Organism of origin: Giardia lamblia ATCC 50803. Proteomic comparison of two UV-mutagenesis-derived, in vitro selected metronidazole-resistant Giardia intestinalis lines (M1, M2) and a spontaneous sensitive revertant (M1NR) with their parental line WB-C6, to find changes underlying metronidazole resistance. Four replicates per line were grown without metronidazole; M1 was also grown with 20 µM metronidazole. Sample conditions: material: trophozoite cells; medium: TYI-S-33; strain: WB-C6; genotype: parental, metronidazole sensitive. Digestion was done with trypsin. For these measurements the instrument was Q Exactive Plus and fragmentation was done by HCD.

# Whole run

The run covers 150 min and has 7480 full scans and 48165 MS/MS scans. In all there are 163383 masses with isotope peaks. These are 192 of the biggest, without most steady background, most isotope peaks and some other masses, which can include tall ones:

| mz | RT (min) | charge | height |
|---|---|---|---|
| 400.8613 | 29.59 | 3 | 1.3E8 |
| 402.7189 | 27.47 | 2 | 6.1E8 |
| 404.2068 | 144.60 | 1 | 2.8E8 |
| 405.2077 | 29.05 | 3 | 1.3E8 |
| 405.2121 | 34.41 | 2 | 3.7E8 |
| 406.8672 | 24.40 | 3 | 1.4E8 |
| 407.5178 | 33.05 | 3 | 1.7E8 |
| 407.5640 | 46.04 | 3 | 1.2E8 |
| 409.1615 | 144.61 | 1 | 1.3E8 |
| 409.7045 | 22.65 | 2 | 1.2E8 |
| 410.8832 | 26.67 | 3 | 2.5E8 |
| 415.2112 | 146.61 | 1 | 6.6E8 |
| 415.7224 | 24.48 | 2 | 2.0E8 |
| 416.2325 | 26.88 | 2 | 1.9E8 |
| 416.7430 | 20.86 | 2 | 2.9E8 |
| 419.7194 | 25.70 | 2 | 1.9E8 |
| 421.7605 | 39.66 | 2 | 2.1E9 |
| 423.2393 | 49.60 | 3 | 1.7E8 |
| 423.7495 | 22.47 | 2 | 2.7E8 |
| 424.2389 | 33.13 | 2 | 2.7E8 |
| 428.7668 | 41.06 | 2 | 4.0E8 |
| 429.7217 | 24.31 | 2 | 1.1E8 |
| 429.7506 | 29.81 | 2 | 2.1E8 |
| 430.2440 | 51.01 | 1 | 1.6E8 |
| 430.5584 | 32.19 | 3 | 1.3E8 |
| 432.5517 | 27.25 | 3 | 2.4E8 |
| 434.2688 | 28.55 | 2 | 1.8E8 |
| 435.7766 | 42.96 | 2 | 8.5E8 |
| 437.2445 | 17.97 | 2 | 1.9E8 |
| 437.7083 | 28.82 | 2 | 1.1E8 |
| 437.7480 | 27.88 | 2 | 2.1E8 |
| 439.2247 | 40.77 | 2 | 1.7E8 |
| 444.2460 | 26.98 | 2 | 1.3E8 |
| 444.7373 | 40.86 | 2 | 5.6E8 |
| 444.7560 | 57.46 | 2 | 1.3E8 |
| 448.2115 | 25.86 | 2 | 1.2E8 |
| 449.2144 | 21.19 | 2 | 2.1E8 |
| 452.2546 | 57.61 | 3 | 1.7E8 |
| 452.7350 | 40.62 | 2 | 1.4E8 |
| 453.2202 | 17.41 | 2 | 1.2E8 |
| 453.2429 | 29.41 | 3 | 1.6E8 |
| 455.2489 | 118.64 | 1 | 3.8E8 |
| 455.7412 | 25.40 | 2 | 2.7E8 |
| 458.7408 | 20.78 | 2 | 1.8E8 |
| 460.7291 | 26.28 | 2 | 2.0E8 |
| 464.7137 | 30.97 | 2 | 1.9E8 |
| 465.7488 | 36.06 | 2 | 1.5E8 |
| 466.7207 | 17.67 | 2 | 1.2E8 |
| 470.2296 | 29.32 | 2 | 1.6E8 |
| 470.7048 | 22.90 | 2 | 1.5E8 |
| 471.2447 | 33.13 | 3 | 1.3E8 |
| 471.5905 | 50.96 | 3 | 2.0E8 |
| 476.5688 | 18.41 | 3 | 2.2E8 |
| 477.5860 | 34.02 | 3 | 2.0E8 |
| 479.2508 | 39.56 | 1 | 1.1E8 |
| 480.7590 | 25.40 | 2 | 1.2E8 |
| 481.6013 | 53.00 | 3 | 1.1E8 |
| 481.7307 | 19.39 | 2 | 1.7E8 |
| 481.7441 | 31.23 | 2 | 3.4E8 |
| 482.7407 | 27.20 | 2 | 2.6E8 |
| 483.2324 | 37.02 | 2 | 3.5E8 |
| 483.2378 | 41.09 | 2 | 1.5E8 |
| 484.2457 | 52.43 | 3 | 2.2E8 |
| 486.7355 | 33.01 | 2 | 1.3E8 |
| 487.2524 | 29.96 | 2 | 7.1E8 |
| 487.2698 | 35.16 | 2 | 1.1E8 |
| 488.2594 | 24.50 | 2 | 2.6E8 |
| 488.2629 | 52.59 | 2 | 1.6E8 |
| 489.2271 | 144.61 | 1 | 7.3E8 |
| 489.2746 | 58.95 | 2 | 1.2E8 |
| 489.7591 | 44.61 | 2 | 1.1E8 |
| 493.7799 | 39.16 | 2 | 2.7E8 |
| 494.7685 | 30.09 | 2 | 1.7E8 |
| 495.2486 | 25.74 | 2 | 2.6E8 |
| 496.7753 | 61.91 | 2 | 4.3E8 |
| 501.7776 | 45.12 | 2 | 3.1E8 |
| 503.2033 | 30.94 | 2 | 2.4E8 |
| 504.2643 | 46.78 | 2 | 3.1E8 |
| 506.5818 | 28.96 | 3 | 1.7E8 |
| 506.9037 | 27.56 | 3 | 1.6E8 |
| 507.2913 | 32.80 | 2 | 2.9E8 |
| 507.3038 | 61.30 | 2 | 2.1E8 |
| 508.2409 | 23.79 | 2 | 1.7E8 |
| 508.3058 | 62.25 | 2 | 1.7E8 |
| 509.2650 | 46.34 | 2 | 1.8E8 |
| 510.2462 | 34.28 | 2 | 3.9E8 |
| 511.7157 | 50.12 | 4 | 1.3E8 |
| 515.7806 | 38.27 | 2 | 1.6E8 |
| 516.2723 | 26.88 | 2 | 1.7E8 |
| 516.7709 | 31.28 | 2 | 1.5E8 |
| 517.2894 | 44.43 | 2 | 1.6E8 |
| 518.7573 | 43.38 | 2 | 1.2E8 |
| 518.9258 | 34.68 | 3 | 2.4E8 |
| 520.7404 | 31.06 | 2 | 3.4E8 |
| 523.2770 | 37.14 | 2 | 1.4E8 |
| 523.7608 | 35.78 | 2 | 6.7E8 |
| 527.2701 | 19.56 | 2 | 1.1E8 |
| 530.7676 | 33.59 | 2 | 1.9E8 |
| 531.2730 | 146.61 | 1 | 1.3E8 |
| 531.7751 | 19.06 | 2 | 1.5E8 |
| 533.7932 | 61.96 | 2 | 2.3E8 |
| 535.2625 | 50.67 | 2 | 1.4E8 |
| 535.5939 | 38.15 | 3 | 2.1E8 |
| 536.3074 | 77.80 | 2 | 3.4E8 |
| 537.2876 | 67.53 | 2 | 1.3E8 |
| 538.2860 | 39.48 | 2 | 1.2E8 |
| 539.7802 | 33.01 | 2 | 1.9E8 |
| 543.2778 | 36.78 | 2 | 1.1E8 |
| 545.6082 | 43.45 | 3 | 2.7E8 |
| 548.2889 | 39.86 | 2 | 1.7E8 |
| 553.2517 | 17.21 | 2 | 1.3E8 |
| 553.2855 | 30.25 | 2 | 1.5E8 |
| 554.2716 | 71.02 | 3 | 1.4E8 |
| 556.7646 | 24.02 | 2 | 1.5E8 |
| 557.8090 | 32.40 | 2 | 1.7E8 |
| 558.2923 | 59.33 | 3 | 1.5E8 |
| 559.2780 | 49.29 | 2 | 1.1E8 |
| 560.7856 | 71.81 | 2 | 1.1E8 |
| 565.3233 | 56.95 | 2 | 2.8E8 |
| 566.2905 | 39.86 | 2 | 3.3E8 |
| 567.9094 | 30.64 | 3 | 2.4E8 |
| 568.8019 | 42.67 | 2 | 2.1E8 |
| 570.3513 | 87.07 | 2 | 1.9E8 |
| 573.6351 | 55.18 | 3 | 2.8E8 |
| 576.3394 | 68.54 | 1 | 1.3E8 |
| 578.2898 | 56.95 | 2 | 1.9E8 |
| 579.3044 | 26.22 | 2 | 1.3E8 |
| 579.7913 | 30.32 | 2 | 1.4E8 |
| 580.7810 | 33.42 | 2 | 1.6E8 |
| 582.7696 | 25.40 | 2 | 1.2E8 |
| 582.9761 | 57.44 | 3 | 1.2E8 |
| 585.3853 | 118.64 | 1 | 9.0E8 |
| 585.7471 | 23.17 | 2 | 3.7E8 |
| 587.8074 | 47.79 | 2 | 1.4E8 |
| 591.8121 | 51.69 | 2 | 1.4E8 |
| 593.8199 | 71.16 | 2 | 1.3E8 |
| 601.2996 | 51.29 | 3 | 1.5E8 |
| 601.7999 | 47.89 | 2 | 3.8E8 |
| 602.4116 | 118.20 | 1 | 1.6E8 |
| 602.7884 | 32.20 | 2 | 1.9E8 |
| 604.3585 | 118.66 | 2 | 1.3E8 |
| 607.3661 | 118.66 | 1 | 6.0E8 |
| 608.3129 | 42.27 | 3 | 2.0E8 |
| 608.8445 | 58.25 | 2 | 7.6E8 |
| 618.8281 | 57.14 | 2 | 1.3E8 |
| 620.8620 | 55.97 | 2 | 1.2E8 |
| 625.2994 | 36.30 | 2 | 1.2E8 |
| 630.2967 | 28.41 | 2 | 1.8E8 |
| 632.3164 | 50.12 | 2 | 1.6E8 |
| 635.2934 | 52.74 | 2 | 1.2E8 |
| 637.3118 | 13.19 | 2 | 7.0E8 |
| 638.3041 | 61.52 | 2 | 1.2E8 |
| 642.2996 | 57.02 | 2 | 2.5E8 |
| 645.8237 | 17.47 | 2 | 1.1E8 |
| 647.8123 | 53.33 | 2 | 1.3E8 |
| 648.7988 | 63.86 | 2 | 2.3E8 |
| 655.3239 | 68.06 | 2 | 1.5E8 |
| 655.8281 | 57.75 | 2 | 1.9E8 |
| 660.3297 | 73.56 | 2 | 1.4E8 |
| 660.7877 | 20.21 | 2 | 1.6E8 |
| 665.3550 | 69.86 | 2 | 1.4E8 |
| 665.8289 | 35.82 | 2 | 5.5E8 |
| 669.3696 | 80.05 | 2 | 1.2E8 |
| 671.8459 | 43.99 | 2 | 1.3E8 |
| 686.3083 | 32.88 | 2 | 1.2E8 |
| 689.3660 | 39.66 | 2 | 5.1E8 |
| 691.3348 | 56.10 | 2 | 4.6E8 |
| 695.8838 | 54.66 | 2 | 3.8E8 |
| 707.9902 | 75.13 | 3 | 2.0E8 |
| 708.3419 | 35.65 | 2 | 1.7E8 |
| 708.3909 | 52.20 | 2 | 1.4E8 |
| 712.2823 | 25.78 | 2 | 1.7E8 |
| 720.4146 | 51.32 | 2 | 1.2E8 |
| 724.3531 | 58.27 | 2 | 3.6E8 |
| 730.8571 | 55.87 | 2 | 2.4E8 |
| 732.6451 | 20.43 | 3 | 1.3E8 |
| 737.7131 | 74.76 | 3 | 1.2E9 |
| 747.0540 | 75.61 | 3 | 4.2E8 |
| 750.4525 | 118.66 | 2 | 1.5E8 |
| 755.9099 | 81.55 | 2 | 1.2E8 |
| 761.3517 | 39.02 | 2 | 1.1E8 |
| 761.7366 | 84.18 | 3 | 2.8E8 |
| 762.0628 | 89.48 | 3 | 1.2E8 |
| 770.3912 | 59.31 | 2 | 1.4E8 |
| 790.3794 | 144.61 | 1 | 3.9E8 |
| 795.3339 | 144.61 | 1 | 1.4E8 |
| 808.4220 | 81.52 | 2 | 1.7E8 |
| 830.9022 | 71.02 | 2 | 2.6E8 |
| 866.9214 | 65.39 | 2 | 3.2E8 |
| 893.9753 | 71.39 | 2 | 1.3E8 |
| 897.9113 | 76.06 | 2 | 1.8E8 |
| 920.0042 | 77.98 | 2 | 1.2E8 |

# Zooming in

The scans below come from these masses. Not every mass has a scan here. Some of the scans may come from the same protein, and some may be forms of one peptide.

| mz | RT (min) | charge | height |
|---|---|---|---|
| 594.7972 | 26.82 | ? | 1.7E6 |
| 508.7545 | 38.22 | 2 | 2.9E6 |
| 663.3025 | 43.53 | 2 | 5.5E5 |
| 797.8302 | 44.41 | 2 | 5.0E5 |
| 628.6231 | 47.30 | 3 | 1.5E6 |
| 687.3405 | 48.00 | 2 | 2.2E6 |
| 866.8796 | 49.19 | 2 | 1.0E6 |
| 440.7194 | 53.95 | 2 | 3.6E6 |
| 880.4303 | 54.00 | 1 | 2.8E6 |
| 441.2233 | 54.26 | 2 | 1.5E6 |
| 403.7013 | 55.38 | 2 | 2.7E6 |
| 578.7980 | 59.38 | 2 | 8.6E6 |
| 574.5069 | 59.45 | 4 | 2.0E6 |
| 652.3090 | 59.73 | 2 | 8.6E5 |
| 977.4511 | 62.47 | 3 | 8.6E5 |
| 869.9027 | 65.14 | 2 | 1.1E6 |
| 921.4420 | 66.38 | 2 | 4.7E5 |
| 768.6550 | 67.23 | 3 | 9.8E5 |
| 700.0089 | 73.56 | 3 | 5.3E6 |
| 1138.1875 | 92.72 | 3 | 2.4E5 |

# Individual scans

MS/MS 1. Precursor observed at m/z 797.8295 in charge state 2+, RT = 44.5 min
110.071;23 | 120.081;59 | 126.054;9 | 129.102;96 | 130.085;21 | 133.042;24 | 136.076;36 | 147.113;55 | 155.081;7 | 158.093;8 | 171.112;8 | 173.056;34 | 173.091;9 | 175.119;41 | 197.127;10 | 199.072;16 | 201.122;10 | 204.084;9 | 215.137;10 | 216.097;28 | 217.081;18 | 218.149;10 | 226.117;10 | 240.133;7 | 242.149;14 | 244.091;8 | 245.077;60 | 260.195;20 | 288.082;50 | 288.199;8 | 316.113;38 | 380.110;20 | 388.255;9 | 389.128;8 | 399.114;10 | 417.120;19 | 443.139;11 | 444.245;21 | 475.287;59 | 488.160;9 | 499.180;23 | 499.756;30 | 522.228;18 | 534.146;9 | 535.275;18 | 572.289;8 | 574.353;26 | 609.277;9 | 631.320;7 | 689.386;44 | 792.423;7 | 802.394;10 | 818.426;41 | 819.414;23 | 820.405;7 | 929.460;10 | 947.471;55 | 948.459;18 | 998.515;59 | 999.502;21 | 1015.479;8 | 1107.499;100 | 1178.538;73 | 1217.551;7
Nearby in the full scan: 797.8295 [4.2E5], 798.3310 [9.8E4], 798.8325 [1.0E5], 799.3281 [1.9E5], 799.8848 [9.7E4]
Interpreted peaks:
* 147.113 = y1
* 260.195 = y2
* 388.255 = y3
* 475.287 = y4
* 574.353 = y5
* 689.386 = y6
* 818.426 = y7
* 947.471 = y8
* 1107.499 = y9
* 1178.538 = y10
* 173.056 = b2
* 288.082 = b3
* 417.120 = b4
* 488.160 = b5
* 129.102 = y1-H2O
* 130.085 = y1-NH3
* 929.460 = y8-H2O
* 399.114 = b4-H2O
* 389.128 = a4
* 216.097 = internal-SQ
* 217.081 = internal-DE-CO
* 242.149 = internal-QL
* 245.077 = internal-DE
* 316.113 = internal-DEA
* 534.146 = internal-C(cam)EED
* 133.042 = imm(C(cam))
Possible sequences:
#1 GDDEAC(cam)EEDVSQLK 0.99
Source protein: Uncharacterized protein (GL50803_0010034, A8BSE5)

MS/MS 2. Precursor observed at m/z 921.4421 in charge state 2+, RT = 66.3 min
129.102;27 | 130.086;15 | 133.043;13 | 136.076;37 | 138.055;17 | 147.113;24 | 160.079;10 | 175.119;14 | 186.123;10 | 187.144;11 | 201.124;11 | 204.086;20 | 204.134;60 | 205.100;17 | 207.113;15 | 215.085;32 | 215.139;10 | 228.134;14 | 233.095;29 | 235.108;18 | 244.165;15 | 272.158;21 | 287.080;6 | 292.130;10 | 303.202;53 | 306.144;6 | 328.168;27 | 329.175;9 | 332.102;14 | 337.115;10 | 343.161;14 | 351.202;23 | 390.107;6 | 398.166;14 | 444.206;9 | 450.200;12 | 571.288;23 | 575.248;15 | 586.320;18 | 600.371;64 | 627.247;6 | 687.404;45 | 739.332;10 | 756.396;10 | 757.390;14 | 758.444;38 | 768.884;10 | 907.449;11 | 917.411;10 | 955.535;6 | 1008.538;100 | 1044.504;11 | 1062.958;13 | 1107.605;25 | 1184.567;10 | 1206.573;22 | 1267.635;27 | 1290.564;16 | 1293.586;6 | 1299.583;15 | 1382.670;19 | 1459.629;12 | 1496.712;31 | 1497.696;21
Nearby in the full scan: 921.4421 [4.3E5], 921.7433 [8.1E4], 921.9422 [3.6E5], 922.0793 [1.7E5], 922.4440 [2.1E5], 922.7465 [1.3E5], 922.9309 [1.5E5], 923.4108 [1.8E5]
Interpreted peaks:
* 147.113 = y1
* 204.134 = y2
* 303.202 = y3
* 600.371 = y6
* 687.404 = y7
* 758.444 = y8
* 1008.538 = y10
* 1107.605 = y11
* 1267.635 = y12
* 1382.670 = y13
* 1496.712 = y14
* 233.095 = b2
* 575.248 = b5
* 129.102 = y1-H2O
* 130.086 = y1-NH3
* 186.123 = y2-H2O
* 215.085 = b2-H2O
* 328.168 = b3-H2O
* 205.100 = a2
* 187.144 = internal-TI-CO
* 201.124 = internal-TV
* 207.113 = internal-YA-CO
* 215.139 = internal-TI
* 228.134 = internal-IN
* 235.108 = internal-YA
* 343.161 = internal-IND
* 390.107 = internal-NDC(cam)
* 444.206 = internal-TIND
* 133.043 = imm(C(cam))
* 136.076 = imm(Y)
Possible sequences:
#1 MTINDC(cam)VSYASPTVVGK 0.99
Source protein: Uncharacterized protein (GL50803_0013922, A8BRW1)

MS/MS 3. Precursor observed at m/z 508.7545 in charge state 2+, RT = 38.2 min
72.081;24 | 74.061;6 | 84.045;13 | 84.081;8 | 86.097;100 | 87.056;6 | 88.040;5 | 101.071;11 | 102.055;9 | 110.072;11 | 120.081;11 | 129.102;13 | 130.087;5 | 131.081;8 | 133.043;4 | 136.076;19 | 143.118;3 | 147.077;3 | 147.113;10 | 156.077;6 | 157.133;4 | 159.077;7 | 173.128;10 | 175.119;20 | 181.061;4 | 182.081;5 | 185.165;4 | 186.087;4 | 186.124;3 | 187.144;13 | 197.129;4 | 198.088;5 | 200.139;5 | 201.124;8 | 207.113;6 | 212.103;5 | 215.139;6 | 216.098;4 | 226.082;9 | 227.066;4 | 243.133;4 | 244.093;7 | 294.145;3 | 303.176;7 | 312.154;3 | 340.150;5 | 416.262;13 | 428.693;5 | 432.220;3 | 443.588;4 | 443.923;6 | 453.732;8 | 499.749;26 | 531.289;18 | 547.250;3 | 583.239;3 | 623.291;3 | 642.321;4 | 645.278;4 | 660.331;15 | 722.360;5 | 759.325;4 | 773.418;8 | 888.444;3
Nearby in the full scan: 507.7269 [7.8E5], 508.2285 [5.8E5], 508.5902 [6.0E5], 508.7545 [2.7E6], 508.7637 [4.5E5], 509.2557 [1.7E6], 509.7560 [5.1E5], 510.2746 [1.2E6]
Interpreted peaks:
* 175.119 = y1
* 303.176 = y2
* 416.262 = y3
* 531.289 = y4
* 660.331 = y5
* 773.418 = y6
* 888.444 = y7
* 244.093 = b2
* 642.321 = y5-H2O
* 226.082 = b2-H2O
* 227.066 = b2-NH3
* 340.150 = b3-NH3
* 583.239 = b5-H2O
* 101.071 = a1
* 216.098 = a2
* 499.749 = precursor-H2O++
* 215.139 = internal-LE-CO
* 243.133 = internal-LE
* 84.045 = imm(E-H2O)
* 86.097 = imm(L/I)
* 88.040 = imm(D)
* 102.055 = imm(E)
Possible sequences:
#1 QDLEDLQR 0.99
Source protein: Uncharacterized protein (GL50803_0016113, A0A644F8R1)

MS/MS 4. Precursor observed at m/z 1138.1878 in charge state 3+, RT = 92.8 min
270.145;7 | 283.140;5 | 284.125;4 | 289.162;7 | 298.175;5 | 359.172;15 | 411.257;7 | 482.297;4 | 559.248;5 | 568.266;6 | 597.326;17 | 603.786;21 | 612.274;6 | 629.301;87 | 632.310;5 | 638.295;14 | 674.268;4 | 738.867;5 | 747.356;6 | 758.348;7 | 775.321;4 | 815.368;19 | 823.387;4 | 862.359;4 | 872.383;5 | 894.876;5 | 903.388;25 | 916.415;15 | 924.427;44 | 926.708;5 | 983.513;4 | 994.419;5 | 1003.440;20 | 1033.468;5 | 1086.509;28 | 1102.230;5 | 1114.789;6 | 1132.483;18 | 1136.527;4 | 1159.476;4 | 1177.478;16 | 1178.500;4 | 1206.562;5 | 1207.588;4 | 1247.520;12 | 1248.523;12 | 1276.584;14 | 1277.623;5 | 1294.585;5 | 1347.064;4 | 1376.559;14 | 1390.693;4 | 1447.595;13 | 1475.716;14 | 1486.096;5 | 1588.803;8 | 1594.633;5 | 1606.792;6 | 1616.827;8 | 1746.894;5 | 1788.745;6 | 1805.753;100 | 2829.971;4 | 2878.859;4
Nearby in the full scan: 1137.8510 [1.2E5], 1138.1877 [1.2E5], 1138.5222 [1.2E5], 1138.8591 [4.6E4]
Interpreted peaks:
* 289.162 = y2
* 629.301 = y5
* 758.348 = y6
* 815.368 = y7
* 916.415 = y8
* 1003.440 = y9
* 1132.483 = y10
* 1247.520 = y11
* 1376.559 = y12
* 1447.595 = y13
* 1594.633 = y14
* 1805.753 = y16
* 903.388 = y16++
* 298.175 = b3
* 411.257 = b4
* 482.297 = b5
* 597.326 = b6
* 924.427 = b9
* 1206.562 = b12
* 1606.792 = b16
* 612.274 = y5-NH3
* 1788.745 = y16-NH3
* 894.876 = y16-NH3++
* 994.419 = y18-H2O++
* 1276.584 = b13-NH3
* 1475.716 = b15-H2O
* 1588.803 = b16-H2O
* 283.140 = internal-PNA
* 284.125 = internal-ADP
* 359.172 = internal-PNF
* 559.248 = internal-PNFAE
* 1248.523 = y11 isotope
Possible sequences:
#1 TPVIADPDDPNASLSIPNFAEDESTGEPNENR picked at isotope +1 0.99
Source protein: Uncharacterized protein (GL50803_0016113, A0A644F8R1)

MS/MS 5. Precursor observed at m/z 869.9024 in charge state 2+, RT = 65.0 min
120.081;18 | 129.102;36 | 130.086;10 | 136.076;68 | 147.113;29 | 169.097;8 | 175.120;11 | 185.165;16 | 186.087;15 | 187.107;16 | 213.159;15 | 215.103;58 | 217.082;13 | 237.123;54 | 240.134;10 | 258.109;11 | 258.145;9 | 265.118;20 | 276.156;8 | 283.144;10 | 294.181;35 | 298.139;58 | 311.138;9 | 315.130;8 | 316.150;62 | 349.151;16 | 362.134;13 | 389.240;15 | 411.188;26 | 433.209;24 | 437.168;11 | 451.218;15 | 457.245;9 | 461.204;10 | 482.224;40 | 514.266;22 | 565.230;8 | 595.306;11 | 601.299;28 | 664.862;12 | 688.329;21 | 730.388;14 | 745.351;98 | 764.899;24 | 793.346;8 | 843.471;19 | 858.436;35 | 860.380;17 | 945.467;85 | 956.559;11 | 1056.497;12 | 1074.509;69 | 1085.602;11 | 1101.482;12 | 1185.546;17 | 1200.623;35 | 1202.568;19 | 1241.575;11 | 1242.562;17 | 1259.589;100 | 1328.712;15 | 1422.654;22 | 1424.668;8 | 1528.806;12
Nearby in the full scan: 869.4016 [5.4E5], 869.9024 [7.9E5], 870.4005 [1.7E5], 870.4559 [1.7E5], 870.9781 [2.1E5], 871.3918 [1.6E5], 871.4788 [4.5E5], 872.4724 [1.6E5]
Interpreted peaks:
* 147.113 = y1
* 294.181 = y2
* 457.245 = y3
* 514.266 = y4
* 601.299 = y5
* 688.329 = y6
* 745.351 = y7
* 858.436 = y8
* 945.467 = y9
* 1074.509 = y10
* 1202.568 = y11
* 1259.589 = y12
* 1422.654 = y13
* 215.103 = b2
* 316.150 = b3
* 129.102 = y1-H2O
* 130.086 = y1-NH3
* 1056.497 = y10-H2O
* 1185.546 = y11-NH3
* 1241.575 = y12-H2O
* 1242.562 = y12-NH3
* 298.139 = b3-H2O
* 461.204 = b4-H2O
* 187.107 = a2
* 186.087 = internal-GQ
* 217.082 = internal-DT
* 237.123 = internal-TY-CO
* 240.134 = internal-SLG-H2O
* 258.109 = internal-QE
* 258.145 = internal-SLG
* 265.118 = internal-TY
* 283.144 = internal-YF-CO
* 311.138 = internal-YF
* 315.130 = internal-GQE
* 349.151 = internal-YGQ
* 437.168 = internal-DTYG
* 120.081 = imm(F)
* 136.076 = imm(Y)
Possible sequences:
#1 VDTYGQESLGSSGYFK picked at isotope +1 0.99
Source protein: Uncharacterized protein (GL50803_0013922, A8BRW1)

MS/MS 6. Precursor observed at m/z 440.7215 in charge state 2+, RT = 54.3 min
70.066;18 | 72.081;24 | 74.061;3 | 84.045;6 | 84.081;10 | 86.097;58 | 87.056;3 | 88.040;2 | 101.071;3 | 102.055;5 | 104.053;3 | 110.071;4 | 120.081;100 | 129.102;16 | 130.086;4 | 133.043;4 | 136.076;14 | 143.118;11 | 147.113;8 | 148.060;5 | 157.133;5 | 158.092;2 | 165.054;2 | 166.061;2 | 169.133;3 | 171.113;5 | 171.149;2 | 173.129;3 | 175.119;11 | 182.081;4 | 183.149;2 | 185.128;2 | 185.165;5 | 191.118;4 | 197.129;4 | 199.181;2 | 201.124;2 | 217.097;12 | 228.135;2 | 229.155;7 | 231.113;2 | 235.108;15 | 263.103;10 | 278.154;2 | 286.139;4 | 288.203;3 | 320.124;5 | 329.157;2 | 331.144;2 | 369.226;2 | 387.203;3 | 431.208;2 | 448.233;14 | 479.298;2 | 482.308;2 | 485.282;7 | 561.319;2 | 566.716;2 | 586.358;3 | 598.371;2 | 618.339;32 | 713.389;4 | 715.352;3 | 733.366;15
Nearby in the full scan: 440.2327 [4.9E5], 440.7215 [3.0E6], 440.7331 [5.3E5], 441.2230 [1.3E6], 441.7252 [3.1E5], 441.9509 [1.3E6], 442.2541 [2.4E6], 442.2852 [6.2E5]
Interpreted peaks:
* 175.119 = y1
* 288.203 = y2
* 448.233 = y3
* 561.319 = y4
* 618.339 = y5
* 733.366 = y6
* 263.103 = b2
* 320.124 = b3
* 158.092 = y1-NH3
* 431.208 = y3-NH3
* 715.352 = y6-H2O
* 235.108 = a2
* 143.118 = internal-GI-CO
* 171.113 = internal-GI
* 286.139 = internal-DGI
* 331.144 = internal-GIC(cam)
* 387.203 = internal-IC(cam)I
* 86.097 = imm(L/I)
* 88.040 = imm(D)
* 120.081 = imm(F)
* 133.043 = imm(C(cam))
Possible sequences:
#1 FDGIC(cam)IR 0.99
Source protein: Uncharacterized protein (GL50803_0013922, A8BRW1)

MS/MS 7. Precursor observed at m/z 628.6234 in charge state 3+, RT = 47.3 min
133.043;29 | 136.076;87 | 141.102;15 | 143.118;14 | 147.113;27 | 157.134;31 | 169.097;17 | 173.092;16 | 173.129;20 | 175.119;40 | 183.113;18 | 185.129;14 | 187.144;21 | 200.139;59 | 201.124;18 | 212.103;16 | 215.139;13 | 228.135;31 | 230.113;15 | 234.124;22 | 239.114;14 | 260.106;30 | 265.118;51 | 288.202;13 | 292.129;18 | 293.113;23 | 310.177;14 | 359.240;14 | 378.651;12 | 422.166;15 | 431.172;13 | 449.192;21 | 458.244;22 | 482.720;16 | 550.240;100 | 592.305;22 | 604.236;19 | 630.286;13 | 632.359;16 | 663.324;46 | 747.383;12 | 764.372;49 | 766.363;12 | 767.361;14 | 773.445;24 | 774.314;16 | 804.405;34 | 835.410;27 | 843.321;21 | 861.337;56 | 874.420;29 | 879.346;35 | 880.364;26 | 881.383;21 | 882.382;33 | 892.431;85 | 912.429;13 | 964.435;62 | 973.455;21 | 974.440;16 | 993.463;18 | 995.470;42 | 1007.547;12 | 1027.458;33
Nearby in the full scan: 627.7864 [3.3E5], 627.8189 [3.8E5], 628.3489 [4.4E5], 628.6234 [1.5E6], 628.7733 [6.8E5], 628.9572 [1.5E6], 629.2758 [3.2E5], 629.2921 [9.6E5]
Interpreted peaks:
* 175.119 = y1
* 449.192 = y3
* 550.240 = y4
* 663.324 = y5
* 764.372 = y6
* 835.410 = y7
* 892.431 = y8
* 239.114 = b2
* 604.236 = b5
* 879.346 = b8
* 874.420 = y8-H2O
* 861.337 = b8-H2O
* 431.172 = b8-H2O++
* 212.103 = internal-GAT-H2O
* 230.113 = internal-GAT
* 133.043 = imm(C(cam))
* 136.076 = imm(Y)
Possible sequences:
#1 HTYSDTSSIGATITNC(cam)R 0.99
Source protein: Uncharacterized protein (GL50803_0013922, A8BRW1)

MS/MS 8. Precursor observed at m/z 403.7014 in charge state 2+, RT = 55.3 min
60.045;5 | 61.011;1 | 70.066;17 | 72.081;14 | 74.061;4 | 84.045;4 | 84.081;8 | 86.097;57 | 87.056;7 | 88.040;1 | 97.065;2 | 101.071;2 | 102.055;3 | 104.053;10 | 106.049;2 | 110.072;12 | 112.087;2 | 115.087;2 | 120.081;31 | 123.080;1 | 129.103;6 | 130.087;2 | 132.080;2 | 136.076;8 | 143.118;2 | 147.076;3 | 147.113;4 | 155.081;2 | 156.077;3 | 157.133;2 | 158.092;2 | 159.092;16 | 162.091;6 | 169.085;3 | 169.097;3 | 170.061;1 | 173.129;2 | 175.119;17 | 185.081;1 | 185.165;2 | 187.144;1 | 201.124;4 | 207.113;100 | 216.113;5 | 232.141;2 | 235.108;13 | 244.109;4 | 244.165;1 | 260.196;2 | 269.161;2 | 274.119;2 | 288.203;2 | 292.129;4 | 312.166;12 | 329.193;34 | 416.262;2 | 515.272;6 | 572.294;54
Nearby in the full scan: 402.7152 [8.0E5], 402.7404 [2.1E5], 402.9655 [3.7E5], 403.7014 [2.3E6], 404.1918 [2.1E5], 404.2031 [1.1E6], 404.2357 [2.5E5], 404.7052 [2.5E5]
Interpreted peaks:
* 175.119 = y1
* 232.141 = y2
* 329.193 = y3
* 515.272 = y4
* 572.294 = y5
* 235.108 = b2
* 292.129 = b3
* 158.092 = y1-NH3
* 312.166 = y3-NH3
* 274.119 = b3-H2O
* 60.045 = a1
* 207.113 = a2
* 155.081 = internal-PG
* 216.113 = internal-GW-CO
* 244.109 = internal-GW
* 70.066 = imm(P)
* 112.087 = imm(R-NH3)
* 120.081 = imm(F)
* 159.092 = imm(W)
Possible sequences:
#1 SFGWPGR 0.99
Source protein: Uncharacterized protein (GL50803_00113133, A8B6W4)

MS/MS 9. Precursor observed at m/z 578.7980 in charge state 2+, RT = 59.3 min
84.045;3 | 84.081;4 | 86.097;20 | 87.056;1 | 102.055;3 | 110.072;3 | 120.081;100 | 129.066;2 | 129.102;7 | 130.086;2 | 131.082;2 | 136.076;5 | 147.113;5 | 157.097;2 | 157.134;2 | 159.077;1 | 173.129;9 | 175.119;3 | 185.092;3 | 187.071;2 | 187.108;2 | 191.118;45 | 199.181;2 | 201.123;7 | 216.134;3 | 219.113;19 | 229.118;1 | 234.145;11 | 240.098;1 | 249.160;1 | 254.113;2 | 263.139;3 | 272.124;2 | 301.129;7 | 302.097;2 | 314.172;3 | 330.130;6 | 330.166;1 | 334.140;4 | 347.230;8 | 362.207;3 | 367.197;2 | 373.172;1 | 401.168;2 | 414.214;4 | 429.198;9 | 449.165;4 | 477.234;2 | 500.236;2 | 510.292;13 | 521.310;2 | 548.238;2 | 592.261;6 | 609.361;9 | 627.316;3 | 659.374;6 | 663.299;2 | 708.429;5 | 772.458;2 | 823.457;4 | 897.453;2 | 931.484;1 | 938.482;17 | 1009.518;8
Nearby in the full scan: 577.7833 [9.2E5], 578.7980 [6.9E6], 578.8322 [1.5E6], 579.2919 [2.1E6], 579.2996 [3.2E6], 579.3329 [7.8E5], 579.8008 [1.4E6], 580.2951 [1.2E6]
Interpreted peaks:
* 147.113 = y1
* 234.145 = y2
* 347.230 = y3
* 510.292 = y4
* 609.361 = y5
* 708.429 = y6
* 823.457 = y7
* 938.482 = y8
* 1009.518 = y9
* 219.113 = b2
* 334.140 = b3
* 449.165 = b4
* 548.238 = b5
* 129.102 = y1-H2O
* 130.086 = y1-NH3
* 216.134 = y2-H2O
* 191.118 = a2
* 159.077 = internal-AD-CO
* 173.129 = internal-IS-CO
* 187.071 = internal-AD
* 201.123 = internal-IS
* 263.139 = internal-VY
* 302.097 = internal-ADD
* 314.172 = internal-DVV
* 330.130 = internal-DDV
* 362.207 = internal-VVY
* 401.168 = internal-ADDV
* 429.198 = internal-DDVV
* 477.234 = internal-DVVY
* 84.081 = imm(K-NH3)
* 86.097 = imm(L/I)
* 120.081 = imm(F)
* 136.076 = imm(Y)
Possible sequences:
#1 FADDVVYISK 0.99
Source protein: Uncharacterized protein (GL50803_00113133, A8B6W4)

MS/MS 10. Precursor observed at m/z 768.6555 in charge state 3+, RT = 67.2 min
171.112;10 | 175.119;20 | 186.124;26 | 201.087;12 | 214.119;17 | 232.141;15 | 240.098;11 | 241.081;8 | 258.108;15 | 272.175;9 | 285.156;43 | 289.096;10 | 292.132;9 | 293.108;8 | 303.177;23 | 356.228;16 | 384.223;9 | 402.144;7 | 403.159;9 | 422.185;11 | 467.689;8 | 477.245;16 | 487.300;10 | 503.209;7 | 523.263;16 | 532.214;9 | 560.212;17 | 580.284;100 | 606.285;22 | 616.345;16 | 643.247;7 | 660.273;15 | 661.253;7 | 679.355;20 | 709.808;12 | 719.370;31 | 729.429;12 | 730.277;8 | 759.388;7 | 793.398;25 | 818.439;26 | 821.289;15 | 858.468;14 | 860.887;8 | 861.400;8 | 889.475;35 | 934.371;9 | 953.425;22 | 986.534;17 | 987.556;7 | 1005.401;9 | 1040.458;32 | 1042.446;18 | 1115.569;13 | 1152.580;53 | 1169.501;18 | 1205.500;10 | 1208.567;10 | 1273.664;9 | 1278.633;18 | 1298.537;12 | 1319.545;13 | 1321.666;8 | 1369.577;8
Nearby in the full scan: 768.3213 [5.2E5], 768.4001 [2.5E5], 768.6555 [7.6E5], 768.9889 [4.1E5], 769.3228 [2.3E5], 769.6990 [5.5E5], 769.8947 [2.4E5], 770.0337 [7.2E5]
Interpreted peaks:
* 175.119 = y1
* 232.141 = y2
* 303.177 = y3
* 523.263 = y5
* 580.284 = y6
* 679.355 = y7
* 793.398 = y8
* 953.425 = y9
* 1040.458 = y10
* 1169.501 = y11
* 1298.537 = y12
* 1369.577 = y13
* 289.096 = b2
* 560.212 = b5
* 661.253 = b6
* 821.289 = b7
* 934.371 = b8
* 1005.401 = b9
* 643.247 = b6-H2O
* 532.214 = a5
* 214.119 = internal-VGG
Possible sequences:
#1 C(cam)QDGVTC(cam)LAEESC(cam)NVGGYAGR picked at isotope +1 0.99
Source protein: Uncharacterized protein (GL50803_0013922, A8BRW1)

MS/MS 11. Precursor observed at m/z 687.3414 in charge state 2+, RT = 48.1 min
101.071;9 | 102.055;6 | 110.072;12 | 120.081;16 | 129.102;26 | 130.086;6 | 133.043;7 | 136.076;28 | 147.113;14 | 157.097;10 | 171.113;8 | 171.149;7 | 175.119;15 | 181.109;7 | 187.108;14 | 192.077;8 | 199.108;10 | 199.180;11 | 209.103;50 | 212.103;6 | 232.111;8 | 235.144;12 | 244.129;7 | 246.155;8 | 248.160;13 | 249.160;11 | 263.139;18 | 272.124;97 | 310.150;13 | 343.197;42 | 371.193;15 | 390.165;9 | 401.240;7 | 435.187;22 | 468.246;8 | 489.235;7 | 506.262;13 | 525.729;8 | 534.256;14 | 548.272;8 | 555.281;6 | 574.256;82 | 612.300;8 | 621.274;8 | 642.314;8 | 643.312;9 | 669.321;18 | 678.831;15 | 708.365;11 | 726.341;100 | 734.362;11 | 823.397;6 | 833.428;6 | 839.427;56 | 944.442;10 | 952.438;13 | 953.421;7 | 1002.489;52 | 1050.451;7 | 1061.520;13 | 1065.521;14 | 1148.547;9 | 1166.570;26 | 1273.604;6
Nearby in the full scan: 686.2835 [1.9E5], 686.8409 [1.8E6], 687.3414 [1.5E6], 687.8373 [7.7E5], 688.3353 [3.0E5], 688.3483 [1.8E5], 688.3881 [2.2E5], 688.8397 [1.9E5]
Interpreted peaks:
* 147.113 = y1
* 248.160 = y2
* 468.246 = y4
* 555.281 = y5
* 612.300 = y6
* 669.321 = y7
* 726.341 = y8
* 839.427 = y9
* 1002.489 = y10
* 1273.604 = y13
* 157.097 = b2
* 272.124 = b3
* 371.193 = b4
* 534.256 = b5
* 130.086 = y1-NH3
* 944.442 = b11-H2O
* 129.102 = a2
* 244.129 = a3
* 343.197 = a4
* 506.262 = a5
* 171.113 = internal-IG
* 235.144 = internal-VY-CO
* 263.139 = internal-VY
* 435.187 = internal-GDVY
* 136.076 = imm(Y)
Possible sequences:
#1 VGDVYIGGGSGYTK picked at isotope +1 0.99
Source protein: Uncharacterized protein (GL50803_0013922, A8BRW1)

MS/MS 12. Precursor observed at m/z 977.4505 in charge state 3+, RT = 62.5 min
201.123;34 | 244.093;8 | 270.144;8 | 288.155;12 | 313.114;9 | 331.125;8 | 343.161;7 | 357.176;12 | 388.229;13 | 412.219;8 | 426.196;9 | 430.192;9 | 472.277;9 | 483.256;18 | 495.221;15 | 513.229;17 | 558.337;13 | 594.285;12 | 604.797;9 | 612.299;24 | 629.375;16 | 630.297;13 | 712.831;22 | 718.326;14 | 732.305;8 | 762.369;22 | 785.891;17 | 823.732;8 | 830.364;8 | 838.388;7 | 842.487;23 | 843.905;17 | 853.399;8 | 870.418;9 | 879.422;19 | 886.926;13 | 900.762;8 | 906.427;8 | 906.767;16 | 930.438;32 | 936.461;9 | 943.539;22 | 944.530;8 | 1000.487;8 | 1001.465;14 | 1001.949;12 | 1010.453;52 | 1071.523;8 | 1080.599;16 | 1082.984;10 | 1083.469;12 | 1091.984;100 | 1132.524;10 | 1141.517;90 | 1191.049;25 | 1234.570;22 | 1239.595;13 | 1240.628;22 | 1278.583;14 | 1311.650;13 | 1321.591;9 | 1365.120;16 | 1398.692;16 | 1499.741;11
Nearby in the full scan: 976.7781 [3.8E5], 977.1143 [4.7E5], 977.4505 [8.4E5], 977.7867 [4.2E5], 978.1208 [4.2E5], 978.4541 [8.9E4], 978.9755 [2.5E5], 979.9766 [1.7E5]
Interpreted peaks:
* 388.229 = y3
* 558.337 = y5
* 629.375 = y6
* 842.487 = y9
* 943.539 = y10
* 1080.599 = y11
* 1240.628 = y12
* 1311.650 = y13
* 1398.692 = y14
* 1499.741 = y15
* 785.891 = y16++
* 886.926 = y18++
* 930.438 = y19++
* 1010.453 = y20++
* 1091.984 = y21++
* 1141.517 = y22++
* 1191.049 = y23++
* 1234.570 = y24++
* 1321.591 = y26++
* 1365.120 = y27++
* 201.123 = b2
* 288.155 = b3
* 612.299 = y12-NH3++
* 1001.949 = y20-NH3++
* 1082.984 = y21-H2O++
* 1083.469 = y21-NH3++
* 1132.524 = y22-H2O++
* 270.144 = b3-H2O
* 357.176 = b4-H2O
Possible sequences:
#1 SLSSSSVVYC(cam)SSDATSAC(cam)HTGGVAGIVNR picked at isotope +1 0.99
Source protein: Uncharacterized protein (GL50803_0013922, A8BRW1)

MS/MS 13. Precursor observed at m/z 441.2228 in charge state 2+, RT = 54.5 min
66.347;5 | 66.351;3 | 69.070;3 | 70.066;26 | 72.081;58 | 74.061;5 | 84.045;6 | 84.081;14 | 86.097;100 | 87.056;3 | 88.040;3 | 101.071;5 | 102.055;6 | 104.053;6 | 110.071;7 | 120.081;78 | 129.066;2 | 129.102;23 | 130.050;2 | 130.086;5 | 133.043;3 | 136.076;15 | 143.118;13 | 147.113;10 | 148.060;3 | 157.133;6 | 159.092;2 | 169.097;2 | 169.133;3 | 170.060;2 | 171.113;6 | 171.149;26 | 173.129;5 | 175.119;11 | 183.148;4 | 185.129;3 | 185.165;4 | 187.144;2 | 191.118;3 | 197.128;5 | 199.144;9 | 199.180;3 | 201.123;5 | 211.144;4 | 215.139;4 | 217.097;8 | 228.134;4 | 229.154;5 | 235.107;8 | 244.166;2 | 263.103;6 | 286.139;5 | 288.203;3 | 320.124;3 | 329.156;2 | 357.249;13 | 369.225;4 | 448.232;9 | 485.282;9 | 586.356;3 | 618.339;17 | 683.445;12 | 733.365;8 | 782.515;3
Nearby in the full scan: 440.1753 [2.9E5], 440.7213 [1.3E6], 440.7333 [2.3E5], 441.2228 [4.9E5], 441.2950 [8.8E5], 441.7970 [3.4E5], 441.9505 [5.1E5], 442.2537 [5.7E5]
Interpreted peaks:
* 175.119 = y1
* 288.203 = y2
* 448.232 = y3
* 618.339 = y5
* 733.365 = y6
* 263.103 = b2
* 320.124 = b3
* 235.107 = a2
* 286.139 = internal-DGI
* 86.097 = imm(L/I)
* 88.040 = imm(D)
* 120.081 = imm(F)
* 133.043 = imm(C(cam))
Possible sequences:
#1 FDGIC(cam)IR picked at isotope +1 0.80
Source protein: Uncharacterized protein (GL50803_0013922, A8BRW1), if the peptide is right

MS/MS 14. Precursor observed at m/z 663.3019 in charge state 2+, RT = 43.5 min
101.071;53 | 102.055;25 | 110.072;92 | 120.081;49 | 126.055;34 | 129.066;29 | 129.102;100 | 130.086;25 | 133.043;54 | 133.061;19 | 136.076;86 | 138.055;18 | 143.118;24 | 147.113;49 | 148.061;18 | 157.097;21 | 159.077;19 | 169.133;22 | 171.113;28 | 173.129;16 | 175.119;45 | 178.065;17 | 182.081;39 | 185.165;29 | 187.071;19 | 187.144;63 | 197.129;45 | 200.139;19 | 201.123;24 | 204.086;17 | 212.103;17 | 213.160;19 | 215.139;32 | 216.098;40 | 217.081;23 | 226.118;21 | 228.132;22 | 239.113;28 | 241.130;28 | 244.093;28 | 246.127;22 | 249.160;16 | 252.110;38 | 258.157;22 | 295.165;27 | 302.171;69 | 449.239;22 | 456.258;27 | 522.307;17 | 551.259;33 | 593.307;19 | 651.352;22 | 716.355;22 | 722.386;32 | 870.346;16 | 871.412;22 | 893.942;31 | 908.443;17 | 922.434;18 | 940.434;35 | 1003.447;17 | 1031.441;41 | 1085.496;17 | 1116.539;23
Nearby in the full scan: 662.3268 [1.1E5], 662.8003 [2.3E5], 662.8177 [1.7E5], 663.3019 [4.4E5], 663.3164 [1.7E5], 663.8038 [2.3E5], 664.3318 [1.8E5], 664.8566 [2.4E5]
Interpreted peaks:
* 182.081 = y1
* 295.165 = y2
* 870.346 = y7
* 258.157 = b2
* 456.258 = b4
* 871.412 = b8
* 1031.441 = b9
* 241.130 = b2-NH3
* 1003.447 = a9
* 133.043 = imm(C(cam))
* 136.076 = imm(Y)
Possible sequences:
#1 TRPTPC(cam)TGC(cam)LY 0.80
Source protein: Uncharacterized protein (GL50803_0013922, A8BRW1), if the peptide is right

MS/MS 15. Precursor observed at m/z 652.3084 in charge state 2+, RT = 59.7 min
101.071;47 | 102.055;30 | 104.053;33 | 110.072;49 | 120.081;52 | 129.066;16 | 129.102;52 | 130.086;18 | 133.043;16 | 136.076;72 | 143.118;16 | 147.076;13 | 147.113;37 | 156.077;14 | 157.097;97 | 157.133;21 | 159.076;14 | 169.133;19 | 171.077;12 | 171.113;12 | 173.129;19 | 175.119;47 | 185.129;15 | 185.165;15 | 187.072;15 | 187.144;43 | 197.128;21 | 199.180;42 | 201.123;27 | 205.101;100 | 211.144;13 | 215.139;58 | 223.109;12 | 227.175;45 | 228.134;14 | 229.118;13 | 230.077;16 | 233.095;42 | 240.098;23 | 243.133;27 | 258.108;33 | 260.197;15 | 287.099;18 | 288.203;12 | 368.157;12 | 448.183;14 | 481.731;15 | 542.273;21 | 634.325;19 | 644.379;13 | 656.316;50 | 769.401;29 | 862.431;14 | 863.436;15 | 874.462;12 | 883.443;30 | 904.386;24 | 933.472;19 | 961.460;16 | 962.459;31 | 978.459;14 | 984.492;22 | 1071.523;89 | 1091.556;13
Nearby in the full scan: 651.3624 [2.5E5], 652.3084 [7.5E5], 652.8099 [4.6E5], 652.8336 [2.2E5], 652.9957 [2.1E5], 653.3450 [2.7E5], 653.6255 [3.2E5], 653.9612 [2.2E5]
Interpreted peaks:
* 175.119 = y1
* 542.273 = y4
* 656.316 = y5
* 769.401 = y6
* 883.443 = y7
* 984.492 = y8
* 1071.523 = y9
* 233.095 = b2
* 205.101 = a2
* 104.053 = imm(M)
* 120.081 = imm(F)
* 136.076 = imm(Y)
Possible sequences:
#1 TMSTNLNGFYR 0.99
Source protein: Uncharacterized protein (GL50803_0013922, A8BRW1)

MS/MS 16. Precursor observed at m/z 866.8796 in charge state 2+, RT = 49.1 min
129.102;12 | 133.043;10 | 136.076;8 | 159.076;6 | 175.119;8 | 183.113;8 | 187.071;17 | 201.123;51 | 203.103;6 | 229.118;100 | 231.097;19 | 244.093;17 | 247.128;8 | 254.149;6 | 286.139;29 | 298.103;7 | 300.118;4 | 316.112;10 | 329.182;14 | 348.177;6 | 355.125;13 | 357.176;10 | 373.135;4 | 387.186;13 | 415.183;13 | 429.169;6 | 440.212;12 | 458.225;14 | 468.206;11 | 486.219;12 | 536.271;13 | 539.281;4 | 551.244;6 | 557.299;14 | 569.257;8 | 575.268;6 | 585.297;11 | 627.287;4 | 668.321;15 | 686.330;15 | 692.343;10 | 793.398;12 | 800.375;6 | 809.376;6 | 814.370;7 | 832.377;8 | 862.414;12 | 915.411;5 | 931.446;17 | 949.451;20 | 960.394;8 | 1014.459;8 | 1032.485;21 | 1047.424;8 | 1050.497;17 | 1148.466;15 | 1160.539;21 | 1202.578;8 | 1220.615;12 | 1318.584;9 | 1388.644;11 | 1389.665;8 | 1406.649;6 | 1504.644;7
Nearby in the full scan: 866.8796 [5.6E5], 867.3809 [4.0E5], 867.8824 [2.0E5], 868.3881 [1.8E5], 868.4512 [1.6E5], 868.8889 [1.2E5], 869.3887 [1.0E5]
Interpreted peaks:
* 247.128 = y2
* 348.177 = y3
* 692.343 = y6
* 793.398 = y7
* 960.394 = y8
* 1047.424 = y9
* 1148.466 = y10
* 1318.584 = y12
* 1504.644 = y14
* 229.118 = b2
* 286.139 = b3
* 415.183 = b4
* 585.297 = b6
* 686.330 = b7
* 862.414 = y8-H3PO4
* 949.451 = y9-H3PO4
* 1050.497 = y10-H3PO4
* 1220.615 = y12-H3PO4
* 1406.649 = y14-H3PO4
* 668.321 = b7-H2O
* 536.271 = b11-H3PO4++
* 1388.644 = b14-H3PO4
* 201.123 = a2
* 387.186 = a4
* 159.076 = internal-EG-CO
* 187.071 = internal-EG
* 203.103 = internal-TT
* 231.097 = internal-TE
* 244.093 = internal-GEG
* 298.103 = internal-EGE-H2O
* 316.112 = internal-EGE
* 357.176 = internal-GEGL
* 373.135 = internal-EGEG
Possible sequences:
#1 VEGEGLTSS(ph)TKDTTEV 0.90
#2 VEGEGLTSST(ph)KDTTEV 0.05
Too few site-determining ions to place the modification firmly.
Source protein: Uncharacterized protein (GL50803_00113133, A8B6W4)

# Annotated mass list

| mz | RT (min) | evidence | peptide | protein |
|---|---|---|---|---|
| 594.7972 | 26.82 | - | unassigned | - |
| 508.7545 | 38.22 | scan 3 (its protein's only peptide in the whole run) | QDLEDLQR | Uncharacterized protein (A0A644F8R1) (rests on one peptide) |
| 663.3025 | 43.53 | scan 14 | TRPTPC(cam)TGC(cam)LY (uncertain) | Uncharacterized protein (A8BRW1), if the peptide is right |
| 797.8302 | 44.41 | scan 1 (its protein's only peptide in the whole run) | GDDEAC(cam)EEDVSQLK | Uncharacterized protein (A8BSE5) (rests on one peptide) |
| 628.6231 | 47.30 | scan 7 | HTYSDTSSIGATITNC(cam)R | Uncharacterized protein (A8BRW1) |
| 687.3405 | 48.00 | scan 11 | VGDVYIGGGSGYTK picked at isotope +1 | Uncharacterized protein (A8BRW1) |
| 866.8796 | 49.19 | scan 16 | VEGEGLTSS(ph)TKDTTEV (site uncertain) | Uncharacterized protein (A8B6W4) |
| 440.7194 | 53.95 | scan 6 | FDGIC(cam)IR | Uncharacterized protein (A8BRW1) |
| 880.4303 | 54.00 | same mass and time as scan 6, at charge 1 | FDGIC(cam)IR | Uncharacterized protein (A8BRW1) |
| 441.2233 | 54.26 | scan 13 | FDGIC(cam)IR picked at isotope +1 (uncertain) | Uncharacterized protein (A8BRW1), if the peptide is right |
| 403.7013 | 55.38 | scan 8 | SFGWPGR | Uncharacterized protein (A8B6W4) |
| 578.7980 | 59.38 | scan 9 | FADDVVYISK | Uncharacterized protein (A8B6W4) |
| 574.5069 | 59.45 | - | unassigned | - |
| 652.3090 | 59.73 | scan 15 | TMSTNLNGFYR | Uncharacterized protein (A8BRW1) |
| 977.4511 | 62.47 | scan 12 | SLSSSSVVYC(cam)SSDATSAC(cam)HTGGVAGIVNR picked at isotope +1 | Uncharacterized protein (A8BRW1) |
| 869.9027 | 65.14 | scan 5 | VDTYGQESLGSSGYFK picked at isotope +1 | Uncharacterized protein (A8BRW1) |
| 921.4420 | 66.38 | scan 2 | MTINDC(cam)VSYASPTVVGK | Uncharacterized protein (A8BRW1) |
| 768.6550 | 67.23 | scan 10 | C(cam)QDGVTC(cam)LAEESC(cam)NVGGYAGR picked at isotope +1 | Uncharacterized protein (A8BRW1) |
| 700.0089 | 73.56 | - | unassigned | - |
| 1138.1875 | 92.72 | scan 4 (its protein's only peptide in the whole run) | TPVIADPDDPNASLSIPNFAEDESTGEPNENR picked at isotope +1 | Uncharacterized protein (A0A644F8R1) (rests on one peptide) |

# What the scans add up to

- Scans 2, 5, 6, 7, 10, 11, 12 and 15: 8 peptides of Uncharacterized protein (GL50803_0013922, A8BRW1). These scans cover residues 31-41, 314-359, 554-567, 573-589, 655-675, 792-807 and 984-990 of its 1087 residues. Scans 13 and 14 may belong here too.
- Scans 3 and 4: 2 peptides of Uncharacterized protein (GL50803_0016113, A0A644F8R1). These scans cover residues 21-52 and 93-100 of its 197 residues.
- Scans 8, 9 and 16: 3 peptides of Uncharacterized protein (GL50803_00113133, A8B6W4). These scans cover residues 205-214, 235-241 and 822-837 of its 837 residues.